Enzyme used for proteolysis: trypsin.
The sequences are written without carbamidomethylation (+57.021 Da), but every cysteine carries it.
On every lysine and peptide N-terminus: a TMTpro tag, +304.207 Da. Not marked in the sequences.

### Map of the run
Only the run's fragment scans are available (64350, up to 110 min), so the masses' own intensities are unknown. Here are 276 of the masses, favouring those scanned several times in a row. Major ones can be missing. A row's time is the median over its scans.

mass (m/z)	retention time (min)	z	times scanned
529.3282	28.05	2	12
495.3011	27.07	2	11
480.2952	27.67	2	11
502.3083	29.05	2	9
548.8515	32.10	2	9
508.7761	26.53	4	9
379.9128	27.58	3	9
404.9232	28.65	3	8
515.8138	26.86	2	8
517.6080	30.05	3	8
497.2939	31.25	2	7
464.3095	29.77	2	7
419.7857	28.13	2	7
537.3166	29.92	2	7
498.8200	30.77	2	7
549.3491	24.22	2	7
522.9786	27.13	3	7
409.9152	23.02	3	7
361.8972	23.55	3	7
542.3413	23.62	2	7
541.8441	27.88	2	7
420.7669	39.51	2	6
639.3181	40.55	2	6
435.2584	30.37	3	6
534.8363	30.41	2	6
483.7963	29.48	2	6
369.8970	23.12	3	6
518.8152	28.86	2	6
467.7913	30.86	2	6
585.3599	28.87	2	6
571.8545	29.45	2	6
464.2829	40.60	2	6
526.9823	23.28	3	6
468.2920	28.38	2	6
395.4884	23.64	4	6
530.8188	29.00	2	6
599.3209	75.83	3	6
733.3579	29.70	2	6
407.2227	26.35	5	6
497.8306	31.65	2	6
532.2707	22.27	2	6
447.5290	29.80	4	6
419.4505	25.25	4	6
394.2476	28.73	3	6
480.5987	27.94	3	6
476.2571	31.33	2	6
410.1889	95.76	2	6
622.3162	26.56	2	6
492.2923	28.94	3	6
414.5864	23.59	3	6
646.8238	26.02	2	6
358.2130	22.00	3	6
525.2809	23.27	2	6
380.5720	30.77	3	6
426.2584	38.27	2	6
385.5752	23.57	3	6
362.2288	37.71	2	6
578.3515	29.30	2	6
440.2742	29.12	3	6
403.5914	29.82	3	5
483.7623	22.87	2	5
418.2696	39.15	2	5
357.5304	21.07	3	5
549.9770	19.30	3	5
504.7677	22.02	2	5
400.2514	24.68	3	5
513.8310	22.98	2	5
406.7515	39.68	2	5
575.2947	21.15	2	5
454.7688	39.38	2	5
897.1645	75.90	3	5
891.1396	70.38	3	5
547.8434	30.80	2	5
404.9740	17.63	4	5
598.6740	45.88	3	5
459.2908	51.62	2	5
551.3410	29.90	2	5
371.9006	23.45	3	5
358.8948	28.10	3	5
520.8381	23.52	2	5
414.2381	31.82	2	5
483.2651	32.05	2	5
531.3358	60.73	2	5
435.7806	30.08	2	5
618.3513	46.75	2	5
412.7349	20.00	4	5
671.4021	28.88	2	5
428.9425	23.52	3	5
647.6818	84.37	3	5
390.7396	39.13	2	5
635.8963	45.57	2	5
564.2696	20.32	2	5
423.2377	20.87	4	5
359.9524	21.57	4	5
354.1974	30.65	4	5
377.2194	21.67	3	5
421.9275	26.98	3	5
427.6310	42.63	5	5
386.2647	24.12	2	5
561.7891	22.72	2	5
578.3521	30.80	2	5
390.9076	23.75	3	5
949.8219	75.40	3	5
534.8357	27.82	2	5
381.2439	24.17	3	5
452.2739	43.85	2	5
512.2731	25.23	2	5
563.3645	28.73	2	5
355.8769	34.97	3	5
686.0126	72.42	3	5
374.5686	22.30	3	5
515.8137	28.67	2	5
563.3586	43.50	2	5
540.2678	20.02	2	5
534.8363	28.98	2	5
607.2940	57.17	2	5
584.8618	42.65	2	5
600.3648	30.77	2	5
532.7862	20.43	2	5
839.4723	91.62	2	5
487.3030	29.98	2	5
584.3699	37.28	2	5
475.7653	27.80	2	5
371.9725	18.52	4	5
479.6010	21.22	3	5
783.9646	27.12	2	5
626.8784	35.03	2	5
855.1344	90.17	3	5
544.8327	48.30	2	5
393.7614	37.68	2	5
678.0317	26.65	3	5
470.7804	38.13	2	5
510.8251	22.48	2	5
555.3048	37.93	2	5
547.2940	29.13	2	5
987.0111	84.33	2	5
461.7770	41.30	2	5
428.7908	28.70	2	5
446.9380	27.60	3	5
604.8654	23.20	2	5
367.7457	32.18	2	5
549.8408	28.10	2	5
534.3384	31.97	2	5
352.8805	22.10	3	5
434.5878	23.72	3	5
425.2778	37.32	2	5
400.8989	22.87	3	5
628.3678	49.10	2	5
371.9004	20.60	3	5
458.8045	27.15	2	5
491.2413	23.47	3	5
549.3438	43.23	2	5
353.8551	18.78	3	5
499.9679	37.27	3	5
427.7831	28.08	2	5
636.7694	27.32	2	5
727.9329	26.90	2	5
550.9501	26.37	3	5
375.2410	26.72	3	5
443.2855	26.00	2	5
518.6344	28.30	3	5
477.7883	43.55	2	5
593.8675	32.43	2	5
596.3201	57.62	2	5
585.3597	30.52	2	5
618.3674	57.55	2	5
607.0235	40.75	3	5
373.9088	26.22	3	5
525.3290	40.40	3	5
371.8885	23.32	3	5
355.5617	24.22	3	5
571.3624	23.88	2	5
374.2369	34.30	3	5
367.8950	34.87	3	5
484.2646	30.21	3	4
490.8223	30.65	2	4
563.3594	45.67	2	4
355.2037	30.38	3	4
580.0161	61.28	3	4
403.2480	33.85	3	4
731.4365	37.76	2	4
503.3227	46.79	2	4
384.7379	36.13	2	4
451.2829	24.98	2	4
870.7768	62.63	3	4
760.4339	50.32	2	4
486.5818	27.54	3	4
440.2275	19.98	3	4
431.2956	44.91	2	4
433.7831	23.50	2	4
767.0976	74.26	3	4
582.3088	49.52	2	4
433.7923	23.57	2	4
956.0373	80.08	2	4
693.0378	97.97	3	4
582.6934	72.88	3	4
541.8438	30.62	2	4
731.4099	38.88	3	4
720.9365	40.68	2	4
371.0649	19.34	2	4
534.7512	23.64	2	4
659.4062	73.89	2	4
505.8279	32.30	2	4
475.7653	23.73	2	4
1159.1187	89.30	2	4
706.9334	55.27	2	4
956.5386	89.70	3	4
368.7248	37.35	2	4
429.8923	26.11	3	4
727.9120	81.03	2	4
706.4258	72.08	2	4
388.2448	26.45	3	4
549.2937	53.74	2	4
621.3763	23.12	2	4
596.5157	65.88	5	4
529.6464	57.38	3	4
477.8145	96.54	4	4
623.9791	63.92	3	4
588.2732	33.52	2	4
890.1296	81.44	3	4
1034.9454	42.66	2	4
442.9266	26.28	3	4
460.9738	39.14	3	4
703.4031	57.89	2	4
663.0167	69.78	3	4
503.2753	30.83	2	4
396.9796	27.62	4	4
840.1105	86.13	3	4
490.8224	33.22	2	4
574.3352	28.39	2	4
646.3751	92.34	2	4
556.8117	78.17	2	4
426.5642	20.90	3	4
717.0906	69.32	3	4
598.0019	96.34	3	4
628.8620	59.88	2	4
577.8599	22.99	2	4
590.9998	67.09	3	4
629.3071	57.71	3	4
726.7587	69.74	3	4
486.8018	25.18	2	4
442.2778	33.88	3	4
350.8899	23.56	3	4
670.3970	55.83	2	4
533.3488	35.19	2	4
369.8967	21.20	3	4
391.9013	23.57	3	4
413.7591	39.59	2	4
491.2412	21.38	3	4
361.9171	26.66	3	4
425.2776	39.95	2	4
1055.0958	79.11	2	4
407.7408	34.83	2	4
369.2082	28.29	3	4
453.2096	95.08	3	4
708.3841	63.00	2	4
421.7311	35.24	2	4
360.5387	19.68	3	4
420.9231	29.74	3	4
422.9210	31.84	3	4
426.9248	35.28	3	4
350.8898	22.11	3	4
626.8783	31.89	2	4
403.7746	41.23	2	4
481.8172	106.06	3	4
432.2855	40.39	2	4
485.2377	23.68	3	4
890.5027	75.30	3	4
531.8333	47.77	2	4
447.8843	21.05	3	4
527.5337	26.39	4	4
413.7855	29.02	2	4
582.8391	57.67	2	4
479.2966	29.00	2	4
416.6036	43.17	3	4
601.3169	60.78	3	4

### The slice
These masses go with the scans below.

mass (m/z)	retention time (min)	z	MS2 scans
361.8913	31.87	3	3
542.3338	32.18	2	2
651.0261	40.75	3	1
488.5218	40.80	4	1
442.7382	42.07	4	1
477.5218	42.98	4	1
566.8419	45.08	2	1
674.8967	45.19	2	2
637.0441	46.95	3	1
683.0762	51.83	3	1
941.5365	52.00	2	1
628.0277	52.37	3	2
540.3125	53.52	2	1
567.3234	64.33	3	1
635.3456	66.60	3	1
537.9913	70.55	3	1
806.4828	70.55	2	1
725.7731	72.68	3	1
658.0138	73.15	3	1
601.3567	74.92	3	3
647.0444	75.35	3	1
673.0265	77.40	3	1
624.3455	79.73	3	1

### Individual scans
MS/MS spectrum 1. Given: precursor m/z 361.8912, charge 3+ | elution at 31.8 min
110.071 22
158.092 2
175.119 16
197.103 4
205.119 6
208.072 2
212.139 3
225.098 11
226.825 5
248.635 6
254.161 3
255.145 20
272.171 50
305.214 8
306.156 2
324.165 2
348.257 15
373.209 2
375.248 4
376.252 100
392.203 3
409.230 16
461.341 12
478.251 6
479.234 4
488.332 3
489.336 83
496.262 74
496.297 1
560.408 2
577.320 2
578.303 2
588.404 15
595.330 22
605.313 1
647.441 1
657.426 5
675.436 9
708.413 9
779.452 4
Matches:
#1 ALVSHPR [0.99]
Fragment ions: 110.071 = immonium H | 158.092 = y1-NH3 | 175.119 = y1 | 197.103 = int(SH-CO) | 205.119 = y3++ | 225.098 = int(SH) | 248.635 = y4++ | 254.161 = y2-H2O | 255.145 = y2-NH3 | 272.171 = y2 | 305.214 = whole tag | 306.156 = int(VSH-H2O) | 324.165 = int(VSH) | 348.257 = a1 | 376.252 = b1 | 392.203 = y3-NH3 | 409.230 = y3 | 461.341 = a2 | 478.251 = y4-H2O | 479.234 = y4-NH3 | 489.336 = b2 | 496.262 = y4 | 560.408 = a3 | 577.320 = y5-H2O | 578.303 = y5-NH3 | 588.404 = b3 | 595.330 = y5 | 647.441 = a4 | 657.426 = b4-H2O | 675.436 = b4 | 708.413 = y6

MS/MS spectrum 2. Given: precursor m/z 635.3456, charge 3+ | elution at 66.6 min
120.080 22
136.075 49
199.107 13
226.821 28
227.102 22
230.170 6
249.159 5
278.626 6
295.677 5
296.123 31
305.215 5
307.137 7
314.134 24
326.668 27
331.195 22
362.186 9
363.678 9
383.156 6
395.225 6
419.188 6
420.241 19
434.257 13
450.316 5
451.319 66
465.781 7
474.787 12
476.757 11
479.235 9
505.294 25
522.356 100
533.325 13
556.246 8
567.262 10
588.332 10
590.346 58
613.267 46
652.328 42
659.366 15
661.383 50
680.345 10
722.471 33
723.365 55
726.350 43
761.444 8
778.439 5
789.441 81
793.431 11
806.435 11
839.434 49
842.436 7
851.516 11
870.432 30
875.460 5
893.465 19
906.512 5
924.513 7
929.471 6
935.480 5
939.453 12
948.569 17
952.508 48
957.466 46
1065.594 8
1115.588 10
Matches:
#1 DIGAQYIIIGHS[+27.9949]ER [0.85]
Fragment ions: 136.075 = immonium Y | 278.626 = y4++ | 305.215 = whole tag | 307.137 = y5++ | 363.678 = y6++ | 419.188 = y3 | 420.241 = b1 | 533.325 = b2 | 556.246 = y4 | 590.346 = b3 | 613.267 = y5 | 661.383 = b4 | 726.350 = y6 | 761.444 = a5 | 789.441 = b5 | 839.434 = y7 | 924.513 = a6 | 935.480 = b6-NH3 | 952.508 = b6 | 1065.594 = b7 | 1115.588 = y9

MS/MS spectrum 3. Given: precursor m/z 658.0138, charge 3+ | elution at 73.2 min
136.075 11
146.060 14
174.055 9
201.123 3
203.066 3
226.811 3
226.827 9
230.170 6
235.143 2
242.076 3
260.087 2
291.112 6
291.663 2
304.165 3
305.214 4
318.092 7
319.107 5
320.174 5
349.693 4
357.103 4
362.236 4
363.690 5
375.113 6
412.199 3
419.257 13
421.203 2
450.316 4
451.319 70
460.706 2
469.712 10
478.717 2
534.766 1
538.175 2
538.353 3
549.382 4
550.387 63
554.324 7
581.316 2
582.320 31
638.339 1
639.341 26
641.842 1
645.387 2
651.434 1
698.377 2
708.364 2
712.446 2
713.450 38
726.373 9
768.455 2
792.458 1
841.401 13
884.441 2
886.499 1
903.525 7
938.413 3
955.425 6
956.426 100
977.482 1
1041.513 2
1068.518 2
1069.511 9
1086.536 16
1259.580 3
Matches:
#1 GGYGSDDLW[+3.9949]YVK [0.90]
Fragment ions: 136.075 = immonium Y | 203.066 = int(SD) | 242.076 = int(GSD-H2O) | 260.087 = int(GSD) | 304.165 = int(LW[+3.9949]) | 305.214 = whole tag | 318.092 = int(SDD) | 362.236 = b1 | 375.113 = int(GSDD) | 419.257 = b2 | 451.319 = y1 | 550.387 = y2 | 554.324 = a3 | 582.320 = b3 | 639.341 = b4 | 698.377 = a5 | 708.364 = b5-H2O | 713.450 = y3 | 726.373 = b5 | 841.401 = b6 | 886.499 = y4-NH3 | 903.525 = y4 | 938.413 = b7-H2O | 956.426 = b7 | 1041.513 = a8 | 1069.511 = b8 | 1259.580 = b9

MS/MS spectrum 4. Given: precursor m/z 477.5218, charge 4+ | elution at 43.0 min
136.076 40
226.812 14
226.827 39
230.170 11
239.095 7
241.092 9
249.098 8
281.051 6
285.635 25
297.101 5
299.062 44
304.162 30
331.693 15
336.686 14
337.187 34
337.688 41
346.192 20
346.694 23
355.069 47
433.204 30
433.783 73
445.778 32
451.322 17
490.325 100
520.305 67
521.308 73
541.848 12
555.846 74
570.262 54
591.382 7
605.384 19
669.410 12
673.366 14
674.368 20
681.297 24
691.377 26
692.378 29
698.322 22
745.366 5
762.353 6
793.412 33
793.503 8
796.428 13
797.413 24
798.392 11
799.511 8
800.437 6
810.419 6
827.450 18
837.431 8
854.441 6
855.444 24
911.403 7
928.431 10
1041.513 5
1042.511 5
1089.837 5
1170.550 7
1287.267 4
Matches:
#1 KELMVQHEER [0.99]
Fragment ions: 285.635 = y4++ | 304.162 = y2 | 433.204 = y3 | 433.783 = b2++ | 490.325 = b3++ | 555.846 = b4++ | 570.262 = y4 | 605.384 = b5++ | 669.410 = b6++ | 681.297 = y5-NH3 | 698.322 = y5 | 911.403 = y7-NH3 | 928.431 = y7 | 1041.513 = y8 | 1042.511 = y8 iso1 | 1170.550 = y9

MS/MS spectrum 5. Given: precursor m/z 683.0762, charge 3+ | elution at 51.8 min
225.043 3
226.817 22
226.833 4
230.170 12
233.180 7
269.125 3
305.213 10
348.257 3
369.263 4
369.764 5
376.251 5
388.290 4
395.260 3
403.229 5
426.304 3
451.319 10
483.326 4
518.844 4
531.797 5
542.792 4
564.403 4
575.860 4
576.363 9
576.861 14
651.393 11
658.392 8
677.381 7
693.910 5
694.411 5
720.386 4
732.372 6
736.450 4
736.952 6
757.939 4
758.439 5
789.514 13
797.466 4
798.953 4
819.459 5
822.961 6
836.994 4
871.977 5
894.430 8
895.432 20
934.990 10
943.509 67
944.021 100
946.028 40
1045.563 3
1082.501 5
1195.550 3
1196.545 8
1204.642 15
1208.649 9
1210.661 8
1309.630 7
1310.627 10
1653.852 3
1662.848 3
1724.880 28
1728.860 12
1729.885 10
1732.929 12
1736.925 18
Matches:
#1 AAESGVSRPVPQLK [0.90]
Fragment ions: 305.213 = whole tag | 348.257 = a1 | 376.251 = b1 | 395.260 = y4++ | 451.319 = y1 | 531.797 = b8++ | 564.403 = y2 | 720.386 = b5 | 736.450 = y11++ | 736.952 = y11++ iso1 | 789.514 = y4 | 798.953 = b13++ | 819.459 = b6 | 1045.563 = b8-NH3

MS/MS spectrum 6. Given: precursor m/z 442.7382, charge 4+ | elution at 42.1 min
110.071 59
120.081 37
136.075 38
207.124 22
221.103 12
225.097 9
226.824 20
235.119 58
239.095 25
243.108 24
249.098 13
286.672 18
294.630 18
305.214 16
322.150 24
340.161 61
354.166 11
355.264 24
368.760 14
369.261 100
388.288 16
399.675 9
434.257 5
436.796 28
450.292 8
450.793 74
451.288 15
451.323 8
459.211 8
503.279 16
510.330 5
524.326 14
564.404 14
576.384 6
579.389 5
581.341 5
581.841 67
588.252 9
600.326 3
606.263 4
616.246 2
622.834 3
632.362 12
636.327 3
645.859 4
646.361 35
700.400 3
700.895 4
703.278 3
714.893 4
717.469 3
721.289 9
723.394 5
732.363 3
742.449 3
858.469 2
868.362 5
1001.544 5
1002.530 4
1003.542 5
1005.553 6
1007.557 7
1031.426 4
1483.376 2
Matches:
#1 KYFDEHPHS [0.99]
Fragment ions: 110.071 = immonium H | 120.081 = immonium F | 136.075 = immonium Y | 207.124 = int(HP-CO) | 225.097 = y2-H2O | 235.119 = int(HP) | 243.108 = y2 | 294.630 = y5-H2O++ | 305.214 = whole tag | 322.150 = y3-H2O | 340.161 = y3 | 369.261 = b1++ | 450.793 = b2++ | 459.211 = y4-H2O | 524.326 = b3++ | 581.841 = b4++ | 588.252 = y5-H2O | 606.263 = y5 | 646.361 = b5++ | 703.278 = y6-H2O | 714.893 = b6++ | 721.289 = y6 | 868.362 = y7 | 1031.426 = y8

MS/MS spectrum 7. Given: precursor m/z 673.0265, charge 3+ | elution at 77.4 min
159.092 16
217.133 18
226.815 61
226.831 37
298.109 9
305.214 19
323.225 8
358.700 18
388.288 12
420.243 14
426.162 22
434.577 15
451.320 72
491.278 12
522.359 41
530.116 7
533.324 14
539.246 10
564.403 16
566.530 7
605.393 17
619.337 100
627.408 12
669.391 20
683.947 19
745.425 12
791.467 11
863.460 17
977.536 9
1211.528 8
Matches:
#1 DAQPFIADWM[+15.9949]AK [0.99]
Fragment ions: 159.092 = immonium W | 305.214 = whole tag | 420.243 = b1 | 451.320 = y1 | 491.278 = b2 | 522.359 = y2 | 605.393 = y3-CH4SO | 619.337 = b3 | 669.391 = y3 | 863.460 = b5 | 977.536 = y6-CH4SO

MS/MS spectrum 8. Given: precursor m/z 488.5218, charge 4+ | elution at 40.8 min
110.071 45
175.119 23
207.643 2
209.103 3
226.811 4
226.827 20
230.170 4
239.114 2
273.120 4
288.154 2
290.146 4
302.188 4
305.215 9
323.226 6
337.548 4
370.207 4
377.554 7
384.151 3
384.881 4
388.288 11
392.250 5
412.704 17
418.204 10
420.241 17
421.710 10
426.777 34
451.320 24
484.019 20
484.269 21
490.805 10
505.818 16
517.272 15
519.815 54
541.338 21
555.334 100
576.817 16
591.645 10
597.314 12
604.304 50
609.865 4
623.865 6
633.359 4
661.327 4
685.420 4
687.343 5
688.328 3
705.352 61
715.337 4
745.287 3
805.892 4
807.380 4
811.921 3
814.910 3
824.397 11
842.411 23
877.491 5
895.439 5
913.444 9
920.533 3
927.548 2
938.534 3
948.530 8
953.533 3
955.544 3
Matches:
#1 DKWAHTSVQDR [0.99]
Fragment ions: 110.071 = immonium H | 175.119 = y1 | 209.103 = int(AH) | 239.114 = int(HT) | 273.120 = y2-NH3 | 288.154 = int(TSV) | 290.146 = y2 | 305.215 = whole tag | 392.250 = a1 | 412.704 = y7-H2O++ | 418.204 = y3 | 420.241 = b1 | 421.710 = y7++ | 426.777 = b2++ | 484.019 = prec-H2O++++ | 484.269 = prec-NH3++++ | 517.272 = y4 | 519.815 = b3++ | 555.334 = b4++ | 604.304 = y5 | 623.865 = b5++ | 687.343 = y6-H2O | 688.328 = y6-NH3 | 705.352 = y6 | 824.397 = y7-H2O | 842.411 = y7 | 895.439 = y8-H2O | 913.444 = y8

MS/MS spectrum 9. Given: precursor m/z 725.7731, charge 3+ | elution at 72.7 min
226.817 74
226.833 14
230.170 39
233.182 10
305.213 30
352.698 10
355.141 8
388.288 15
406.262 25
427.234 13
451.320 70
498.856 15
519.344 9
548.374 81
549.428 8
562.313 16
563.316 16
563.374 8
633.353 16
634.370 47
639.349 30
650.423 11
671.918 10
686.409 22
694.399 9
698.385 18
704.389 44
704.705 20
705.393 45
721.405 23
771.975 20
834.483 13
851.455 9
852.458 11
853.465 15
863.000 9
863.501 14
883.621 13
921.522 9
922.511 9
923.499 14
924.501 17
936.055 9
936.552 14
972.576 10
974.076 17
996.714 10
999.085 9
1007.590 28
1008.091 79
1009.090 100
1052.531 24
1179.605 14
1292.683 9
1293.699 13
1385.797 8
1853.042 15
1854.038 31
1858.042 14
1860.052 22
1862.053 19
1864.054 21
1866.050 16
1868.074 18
Matches:
#1 TLN[+0.9840]SLSEELKK [0.99]
Fragment ions: 305.213 = whole tag | 406.262 = b1 | 451.320 = y1 | 498.856 = y3++ | 519.344 = b2 | 563.374 = y4++ | 634.370 = b3 | 721.405 = b4 | 834.483 = b5 | 863.000 = b10++ | 863.501 = b10++ iso1 | 883.621 = y2 | 921.522 = b6 | 996.714 = y3 | 1179.605 = b8 | 1292.683 = b9

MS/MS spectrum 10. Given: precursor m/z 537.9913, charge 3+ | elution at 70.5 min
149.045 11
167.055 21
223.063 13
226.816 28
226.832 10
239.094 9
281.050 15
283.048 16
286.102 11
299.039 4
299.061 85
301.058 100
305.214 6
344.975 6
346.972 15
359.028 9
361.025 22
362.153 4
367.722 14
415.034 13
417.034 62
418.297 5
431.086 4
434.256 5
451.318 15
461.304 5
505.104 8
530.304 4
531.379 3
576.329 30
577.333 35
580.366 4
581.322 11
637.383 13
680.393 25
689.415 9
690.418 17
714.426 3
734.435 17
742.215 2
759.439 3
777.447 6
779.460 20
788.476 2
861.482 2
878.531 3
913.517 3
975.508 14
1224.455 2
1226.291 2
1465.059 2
Matches:
#1 EFVVVPGEK [0.99]
Fragment ions: 305.214 = whole tag | 367.722 = y4++ | 434.256 = b1 | 451.318 = y1 | 580.366 = y2 | 581.322 = b2 | 637.383 = y3 | 680.393 = b3 | 734.435 = y4 | 779.460 = b4 | 878.531 = b5

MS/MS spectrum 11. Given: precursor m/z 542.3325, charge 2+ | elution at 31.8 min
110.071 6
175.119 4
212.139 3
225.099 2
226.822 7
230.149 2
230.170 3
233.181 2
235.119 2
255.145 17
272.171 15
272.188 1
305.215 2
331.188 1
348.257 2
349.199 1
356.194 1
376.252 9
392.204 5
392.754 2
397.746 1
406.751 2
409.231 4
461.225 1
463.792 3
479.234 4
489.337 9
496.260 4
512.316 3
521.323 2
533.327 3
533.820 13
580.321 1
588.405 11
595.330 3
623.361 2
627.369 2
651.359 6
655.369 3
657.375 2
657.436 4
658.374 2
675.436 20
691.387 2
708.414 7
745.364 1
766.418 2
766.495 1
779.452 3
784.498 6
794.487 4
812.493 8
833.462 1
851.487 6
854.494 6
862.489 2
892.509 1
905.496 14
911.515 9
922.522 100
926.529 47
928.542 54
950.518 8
The same neutral mass as scan 1, in a different charge state and at about the same time. Recurring here: that scan's b3, b4, y1, y2, y3, y4, y5 and y6.
Matches:
#1 ALVSHPR [0.99]
Fragment ions: 110.071 = immonium H | 175.119 = y1 | 255.145 = y2-NH3 | 272.171 = y2 | 305.215 = whole tag | 348.257 = a1 | 376.252 = b1 | 392.204 = y3-NH3 | 397.746 = b5-H2O++ | 406.751 = b5++ | 409.231 = y3 | 479.234 = y4-NH3 | 489.337 = b2 | 496.260 = y4 | 533.327 = prec-H2O++ | 533.820 = prec-NH3++ | 588.405 = b3 | 595.330 = y5 | 675.436 = b4 | 691.387 = y6-NH3 | 708.414 = y6 | 784.498 = a5 | 794.487 = b5-H2O | 812.493 = b5

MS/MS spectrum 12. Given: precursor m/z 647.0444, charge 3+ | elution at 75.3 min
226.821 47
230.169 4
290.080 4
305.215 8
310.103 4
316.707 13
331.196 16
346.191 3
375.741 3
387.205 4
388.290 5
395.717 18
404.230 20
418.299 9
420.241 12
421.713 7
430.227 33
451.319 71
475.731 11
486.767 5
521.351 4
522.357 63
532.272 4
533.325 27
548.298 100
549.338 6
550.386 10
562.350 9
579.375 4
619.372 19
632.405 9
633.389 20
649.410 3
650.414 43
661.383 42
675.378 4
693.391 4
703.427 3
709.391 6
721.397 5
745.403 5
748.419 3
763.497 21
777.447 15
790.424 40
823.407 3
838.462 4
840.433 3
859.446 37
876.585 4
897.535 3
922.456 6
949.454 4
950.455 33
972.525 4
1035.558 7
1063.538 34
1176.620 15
Matches:
#1 DLQECLLIQAK [0.99]
Fragment ions: 290.080 = int(EC) | 305.215 = whole tag | 387.205 = int(CLL) | 420.241 = b1 | 451.319 = y1 | 522.357 = y2 | 533.325 = b2 | 632.405 = y3-H2O | 633.389 = a3 | 650.414 = y3 | 661.383 = b3 | 763.497 = y4 | 790.424 = b4 | 876.585 = y5 | 922.456 = a5 | 950.455 = b5 | 1063.538 = b6 | 1176.620 = b7

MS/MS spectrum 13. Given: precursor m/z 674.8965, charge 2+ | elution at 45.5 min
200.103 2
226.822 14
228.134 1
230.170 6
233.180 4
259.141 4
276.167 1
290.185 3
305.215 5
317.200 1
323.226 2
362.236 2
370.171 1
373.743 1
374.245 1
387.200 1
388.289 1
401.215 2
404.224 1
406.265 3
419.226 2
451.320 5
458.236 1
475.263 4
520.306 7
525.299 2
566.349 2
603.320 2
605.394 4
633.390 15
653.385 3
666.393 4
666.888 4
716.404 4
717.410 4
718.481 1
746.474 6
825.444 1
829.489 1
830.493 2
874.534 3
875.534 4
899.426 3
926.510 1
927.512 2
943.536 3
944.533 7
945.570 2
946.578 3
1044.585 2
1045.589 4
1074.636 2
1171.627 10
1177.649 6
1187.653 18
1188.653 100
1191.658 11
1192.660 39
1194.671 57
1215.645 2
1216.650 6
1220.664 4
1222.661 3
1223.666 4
Matches:
#1 TNIIQAQTR [0.99]
Fragment ions: 259.141 = y2-NH3 | 276.167 = y2 | 305.215 = whole tag | 387.200 = y3-NH3 | 404.224 = y3 | 406.265 = b1 | 458.236 = y4-NH3 | 475.263 = y4 | 520.306 = b2 | 603.320 = y5 | 605.394 = a3 | 633.390 = b3 | 716.404 = y6 | 718.481 = a4 | 746.474 = b4 | 829.489 = y7 | 874.534 = b5 | 926.510 = y8-NH3 | 943.536 = y8 | 945.570 = b6

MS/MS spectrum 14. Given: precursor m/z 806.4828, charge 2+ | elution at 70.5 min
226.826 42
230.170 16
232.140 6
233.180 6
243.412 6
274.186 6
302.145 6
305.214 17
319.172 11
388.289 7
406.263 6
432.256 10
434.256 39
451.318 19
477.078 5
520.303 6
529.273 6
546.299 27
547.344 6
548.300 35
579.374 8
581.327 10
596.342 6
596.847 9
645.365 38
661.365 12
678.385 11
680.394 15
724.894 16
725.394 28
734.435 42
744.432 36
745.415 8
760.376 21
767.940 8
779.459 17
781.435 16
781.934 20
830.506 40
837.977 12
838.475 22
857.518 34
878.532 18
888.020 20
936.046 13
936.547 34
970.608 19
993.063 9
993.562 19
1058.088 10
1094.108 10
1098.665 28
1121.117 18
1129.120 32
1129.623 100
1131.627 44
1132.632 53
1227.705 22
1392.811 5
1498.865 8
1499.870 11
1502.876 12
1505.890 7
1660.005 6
Same neutral mass as scan 10, in a different charge state and at about the same time. Shared peaks include scan 10's b1, b2, b3, b4, b5, y1 and y4.
Matches:
#1 EFVVVPGEK [0.90]
Fragment ions: 305.214 = whole tag | 406.263 = a1 | 434.256 = b1 | 451.318 = y1 | 581.327 = b2 | 680.394 = b3 | 734.435 = y4 | 779.459 = b4 | 878.532 = b5
Likely also present: ENPDKEQLLVVNLSGR [z=3] - 232.140 = y2 | 319.172 = y3 | 432.256 = y4 | 546.299 = y5 | 548.300 = b2 | 645.365 = y6 | 744.432 = y7 | 760.376 = b4 | 857.518 = y8 | 970.608 = y9 | 1098.665 = y10 | 1227.705 = y11 | 1660.005 = y12

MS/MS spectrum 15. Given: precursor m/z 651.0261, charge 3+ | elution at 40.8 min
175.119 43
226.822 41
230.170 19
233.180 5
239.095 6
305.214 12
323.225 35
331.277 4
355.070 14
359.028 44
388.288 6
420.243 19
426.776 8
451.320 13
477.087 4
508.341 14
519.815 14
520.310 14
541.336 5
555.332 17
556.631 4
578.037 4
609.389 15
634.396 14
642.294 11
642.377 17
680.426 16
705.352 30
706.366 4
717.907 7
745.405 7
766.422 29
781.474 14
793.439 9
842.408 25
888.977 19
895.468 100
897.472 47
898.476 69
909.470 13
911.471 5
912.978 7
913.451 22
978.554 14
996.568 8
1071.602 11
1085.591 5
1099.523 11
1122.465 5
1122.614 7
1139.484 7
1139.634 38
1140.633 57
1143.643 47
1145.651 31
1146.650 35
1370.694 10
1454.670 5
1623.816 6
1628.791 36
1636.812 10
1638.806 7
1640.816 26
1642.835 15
Same neutral mass as scan 8, at another charge and at about the same time. The peaks in common include scan 8's b1, b2++, b3++, b4++, y1, y6, y7 and y8.
Matches:
#1 DKWAHTSVQDR [0.99]
Fragment ions: 175.119 = y1 | 305.214 = whole tag | 420.243 = b1 | 426.776 = b2++ | 519.815 = b3++ | 555.332 = b4++ | 705.352 = y6 | 717.907 = b7++ | 766.422 = y10++ | 842.408 = y7 | 888.977 = b10++ | 913.451 = y8 | 1099.523 = y9

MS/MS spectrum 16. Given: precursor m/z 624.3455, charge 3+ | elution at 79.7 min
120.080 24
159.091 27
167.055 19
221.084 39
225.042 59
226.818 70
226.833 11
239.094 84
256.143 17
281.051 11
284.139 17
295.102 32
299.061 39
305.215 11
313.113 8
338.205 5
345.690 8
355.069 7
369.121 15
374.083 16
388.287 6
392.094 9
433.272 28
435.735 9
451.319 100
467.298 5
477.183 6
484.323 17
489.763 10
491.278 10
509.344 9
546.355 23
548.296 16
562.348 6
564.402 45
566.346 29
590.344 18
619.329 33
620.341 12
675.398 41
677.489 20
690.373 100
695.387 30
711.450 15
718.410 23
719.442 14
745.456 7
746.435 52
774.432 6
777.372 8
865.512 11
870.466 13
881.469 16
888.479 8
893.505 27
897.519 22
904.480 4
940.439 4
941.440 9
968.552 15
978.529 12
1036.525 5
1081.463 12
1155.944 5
Matches:
#1 QIEAFPWEDK [0.99]
Fragment ions: 120.080 = immonium F | 159.091 = immonium W | 305.215 = whole tag | 433.272 = b1 | 451.319 = y1 | 489.763 = y5++ | 546.355 = b2 | 566.346 = y2 | 675.398 = b3 | 695.387 = y3 | 746.435 = b4 | 865.512 = a5 | 881.469 = y4 | 893.505 = b5
Likely also present: EGVAGWAGENLPLVR [z=3] - 484.323 = y4 | 491.278 = b2 | 590.344 = b3 | 711.450 = y6 | 897.519 = y8 | 904.480 = b6 | 968.552 = y9

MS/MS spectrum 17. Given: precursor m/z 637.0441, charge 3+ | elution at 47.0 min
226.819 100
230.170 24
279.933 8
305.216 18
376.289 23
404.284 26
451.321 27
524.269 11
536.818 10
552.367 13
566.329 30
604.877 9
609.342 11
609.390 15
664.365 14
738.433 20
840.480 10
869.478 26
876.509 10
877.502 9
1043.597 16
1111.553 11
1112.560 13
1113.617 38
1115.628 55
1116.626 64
Matches: not identified

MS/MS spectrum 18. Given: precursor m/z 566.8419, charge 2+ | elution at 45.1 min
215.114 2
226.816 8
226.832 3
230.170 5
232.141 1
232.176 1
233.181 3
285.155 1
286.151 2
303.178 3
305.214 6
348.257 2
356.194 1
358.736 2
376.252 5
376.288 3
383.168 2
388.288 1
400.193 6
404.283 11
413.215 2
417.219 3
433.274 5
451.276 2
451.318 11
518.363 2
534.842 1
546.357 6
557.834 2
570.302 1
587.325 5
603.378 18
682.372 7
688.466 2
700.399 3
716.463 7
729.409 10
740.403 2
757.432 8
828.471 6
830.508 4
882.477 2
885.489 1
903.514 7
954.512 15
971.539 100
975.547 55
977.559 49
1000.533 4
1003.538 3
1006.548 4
Matches:
#1 AGIGINAGR [0.99]
Fragment ions: 215.114 = y2-NH3 | 232.141 = y2 | 285.155 = int(GIN) | 286.151 = y3-NH3 | 303.178 = y3 | 305.214 = whole tag | 348.257 = a1 | 356.194 = int(GINA) | 376.252 = b1 | 400.193 = y4-NH3 | 417.219 = y4 | 433.274 = b2 | 518.363 = a3 | 546.357 = b3 | 557.834 = prec-H2O++ | 570.302 = y6-NH3 | 587.325 = y6 | 603.378 = b4 | 688.466 = a5 | 716.463 = b5 | 740.403 = y8-NH3 | 757.432 = y8 | 830.508 = b6

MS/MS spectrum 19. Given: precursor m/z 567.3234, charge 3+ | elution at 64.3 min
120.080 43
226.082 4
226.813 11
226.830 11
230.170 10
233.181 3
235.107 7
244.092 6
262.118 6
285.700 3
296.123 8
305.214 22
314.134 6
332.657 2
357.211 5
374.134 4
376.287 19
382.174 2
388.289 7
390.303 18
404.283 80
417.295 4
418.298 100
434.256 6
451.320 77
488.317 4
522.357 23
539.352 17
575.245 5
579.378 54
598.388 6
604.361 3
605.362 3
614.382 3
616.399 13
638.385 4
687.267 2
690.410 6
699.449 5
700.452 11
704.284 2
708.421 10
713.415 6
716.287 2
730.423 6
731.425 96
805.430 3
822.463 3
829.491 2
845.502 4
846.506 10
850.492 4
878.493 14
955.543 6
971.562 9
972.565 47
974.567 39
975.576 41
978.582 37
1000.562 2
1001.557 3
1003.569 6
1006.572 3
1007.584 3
Matches:
#1 LPTDFNEGAK [0.99]
Fragment ions: 120.080 = immonium F | 226.082 = int(NE-H2O) | 244.092 = int(NE) | 262.118 = int(FN) | 296.123 = int(PTD-H2O) | 305.214 = whole tag | 314.134 = int(PTD) | 390.303 = a1 | 418.298 = b1 | 451.320 = y1 | 522.357 = y2 | 575.245 = int(PTDFN) | 579.378 = y3 | 598.388 = b3-H2O | 616.399 = b3 | 690.410 = y4-H2O | 704.284 = int(PTDFNE) | 708.421 = y4 | 713.415 = b4-H2O | 731.425 = b4 | 805.430 = y5-NH3 | 822.463 = y5 | 850.492 = a5 | 878.493 = b5

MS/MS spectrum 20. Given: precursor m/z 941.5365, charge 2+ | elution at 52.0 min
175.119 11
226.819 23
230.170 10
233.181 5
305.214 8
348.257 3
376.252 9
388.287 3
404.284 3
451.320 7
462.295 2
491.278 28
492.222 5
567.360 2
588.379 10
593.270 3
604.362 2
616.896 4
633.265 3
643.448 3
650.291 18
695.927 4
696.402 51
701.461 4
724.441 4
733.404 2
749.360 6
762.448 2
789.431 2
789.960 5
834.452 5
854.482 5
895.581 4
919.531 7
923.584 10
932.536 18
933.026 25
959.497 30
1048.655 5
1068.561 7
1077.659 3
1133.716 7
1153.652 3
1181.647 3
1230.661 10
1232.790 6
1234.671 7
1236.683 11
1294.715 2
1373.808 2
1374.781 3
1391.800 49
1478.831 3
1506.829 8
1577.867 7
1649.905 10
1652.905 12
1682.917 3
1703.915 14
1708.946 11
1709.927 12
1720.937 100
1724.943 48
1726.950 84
Matches:
#1 ADKPLVGTGMER [0.99]
Fragment ions: 175.119 = y1 | 305.214 = whole tag | 348.257 = a1 | 376.252 = b1 | 491.278 = b2 | 492.222 = y4 | 593.270 = y5 | 616.896 = b6++ | 633.265 = y6-NH3 | 643.448 = int(KPL) | 650.291 = y6 | 695.927 = b8++ | 696.402 = y10++ | 724.441 = b9++ | 749.360 = y7 | 789.960 = b10++ | 854.482 = b11++ | 895.581 = a3 | 923.584 = b3 | 932.536 = prec-H2O++ | 933.026 = prec-NH3++ | 959.497 = y9 | 1133.716 = b5 | 1232.790 = b6 | 1374.781 = y10-NH3 | 1391.800 = y10 | 1506.829 = y11
Likely also present: VAEETPHLIHK [z=2] - 451.320 = y1 | 588.379 = y2 | 604.362 = b3 | 701.461 = y3 | 733.404 = b4 | 834.452 = b5 | 1048.655 = y6 | 1068.561 = b7 | 1181.647 = b8 | 1478.831 = y10

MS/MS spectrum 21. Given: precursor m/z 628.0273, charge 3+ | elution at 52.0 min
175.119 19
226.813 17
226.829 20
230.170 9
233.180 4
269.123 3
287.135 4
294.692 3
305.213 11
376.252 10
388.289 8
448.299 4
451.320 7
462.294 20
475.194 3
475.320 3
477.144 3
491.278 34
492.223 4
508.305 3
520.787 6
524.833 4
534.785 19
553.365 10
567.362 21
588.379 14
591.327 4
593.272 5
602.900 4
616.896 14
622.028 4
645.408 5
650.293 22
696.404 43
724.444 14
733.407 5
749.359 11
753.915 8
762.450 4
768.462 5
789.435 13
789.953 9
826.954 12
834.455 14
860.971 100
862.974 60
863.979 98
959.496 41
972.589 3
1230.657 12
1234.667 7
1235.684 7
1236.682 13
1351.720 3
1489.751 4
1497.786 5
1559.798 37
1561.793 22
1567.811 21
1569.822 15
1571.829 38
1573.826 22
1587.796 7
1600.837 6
The same neutral mass as scan 20, in a different charge state and at about the same time. Recurring here: scan 20's b9++, y1, y4, y5, y6, y7, y9 and y10++.
Matches:
#1 ADKPLVGTGMER [0.99]
Fragment ions: 175.119 = y1 | 287.135 = y2-NH3 | 305.213 = whole tag | 376.252 = b1 | 462.294 = b3++ | 475.194 = y4-NH3 | 491.278 = b2 | 492.223 = y4 | 567.362 = b5++ | 593.272 = y5 | 616.896 = b6++ | 622.028 = prec-H2O+++ | 645.408 = b7++ | 650.293 = y6 | 696.404 = y10++ | 724.444 = b9++ | 749.359 = y7 | 753.915 = y11++ | 959.496 = y9

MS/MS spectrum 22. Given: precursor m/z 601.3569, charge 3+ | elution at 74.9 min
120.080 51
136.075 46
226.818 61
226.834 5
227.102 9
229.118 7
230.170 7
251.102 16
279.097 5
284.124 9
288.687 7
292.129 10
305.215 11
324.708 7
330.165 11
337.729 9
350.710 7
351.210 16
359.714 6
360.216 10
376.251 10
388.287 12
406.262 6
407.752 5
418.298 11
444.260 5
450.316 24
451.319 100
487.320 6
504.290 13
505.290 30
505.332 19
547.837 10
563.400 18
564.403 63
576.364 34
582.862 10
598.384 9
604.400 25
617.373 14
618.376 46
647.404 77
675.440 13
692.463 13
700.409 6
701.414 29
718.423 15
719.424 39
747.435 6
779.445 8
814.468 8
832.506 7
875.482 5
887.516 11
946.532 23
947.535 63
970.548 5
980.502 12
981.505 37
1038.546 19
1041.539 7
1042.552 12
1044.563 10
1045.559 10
Matches:
#1 AEITLDYQLK [0.99]
Fragment ions: 136.075 = immonium Y | 305.215 = whole tag | 330.165 = int(TLD) | 376.251 = b1 | 451.319 = y1 | 505.290 = b2 | 564.403 = y2 | 618.376 = b3 | 675.440 = y3-NH3 | 692.463 = y3 | 701.414 = b4-H2O | 719.424 = b4 | 832.506 = b5 | 947.535 = b6 | 970.548 = y5

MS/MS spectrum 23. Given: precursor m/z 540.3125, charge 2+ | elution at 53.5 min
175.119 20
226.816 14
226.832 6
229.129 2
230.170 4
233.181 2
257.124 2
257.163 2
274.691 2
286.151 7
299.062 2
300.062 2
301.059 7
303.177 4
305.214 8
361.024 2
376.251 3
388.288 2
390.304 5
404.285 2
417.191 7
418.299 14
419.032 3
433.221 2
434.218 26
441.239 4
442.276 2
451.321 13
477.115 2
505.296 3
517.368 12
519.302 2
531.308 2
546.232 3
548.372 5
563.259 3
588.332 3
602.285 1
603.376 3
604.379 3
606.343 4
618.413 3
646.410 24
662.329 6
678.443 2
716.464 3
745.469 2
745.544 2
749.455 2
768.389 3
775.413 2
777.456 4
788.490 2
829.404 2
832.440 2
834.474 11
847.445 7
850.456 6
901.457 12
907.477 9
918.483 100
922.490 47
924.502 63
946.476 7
Matches:
#1 LVEMGAR [0.99]
Fragment ions: 175.119 = y1 | 229.129 = y2-NH3 | 286.151 = y3-NH3 | 303.177 = y3 | 305.214 = whole tag | 390.304 = a1 | 417.191 = y4-NH3 | 418.299 = b1 | 434.218 = y4 | 517.368 = b2 | 531.308 = prec-H2O++ | 546.232 = y5-NH3 | 563.259 = y5 | 618.413 = a3 | 646.410 = b3 | 662.329 = y6 | 749.455 = a4 | 777.456 = b4 | 834.474 = b5

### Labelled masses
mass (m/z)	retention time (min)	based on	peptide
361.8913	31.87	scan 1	ALVSHPR
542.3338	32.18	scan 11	ALVSHPR
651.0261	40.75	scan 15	DKWAHTSVQDR
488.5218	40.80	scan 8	DKWAHTSVQDR
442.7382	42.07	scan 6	KYFDEHPHS
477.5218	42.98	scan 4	KELMVQHEER
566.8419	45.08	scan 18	AGIGINAGR
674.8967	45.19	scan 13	TNIIQAQTR
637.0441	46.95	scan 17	unknown
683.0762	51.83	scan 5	AAESGVSRPVPQLK
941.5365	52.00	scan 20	ADKPLVGTGMER
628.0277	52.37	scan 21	ADKPLVGTGMER
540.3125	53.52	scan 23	LVEMGAR
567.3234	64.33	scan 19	LPTDFNEGAK
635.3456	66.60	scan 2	DIGAQYIIIGHS[+27.9949]ER
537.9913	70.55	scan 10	EFVVVPGEK
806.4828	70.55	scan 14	EFVVVPGEK
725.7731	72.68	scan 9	TLN[+0.9840]SLSEELKK
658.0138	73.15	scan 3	GGYGSDDLW[+3.9949]YVK
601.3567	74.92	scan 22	AEITLDYQLK
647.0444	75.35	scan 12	DLQECLLIQAK
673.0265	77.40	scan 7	DAQPFIADWM[+15.9949]AK
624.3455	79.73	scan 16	QIEAFPWEDK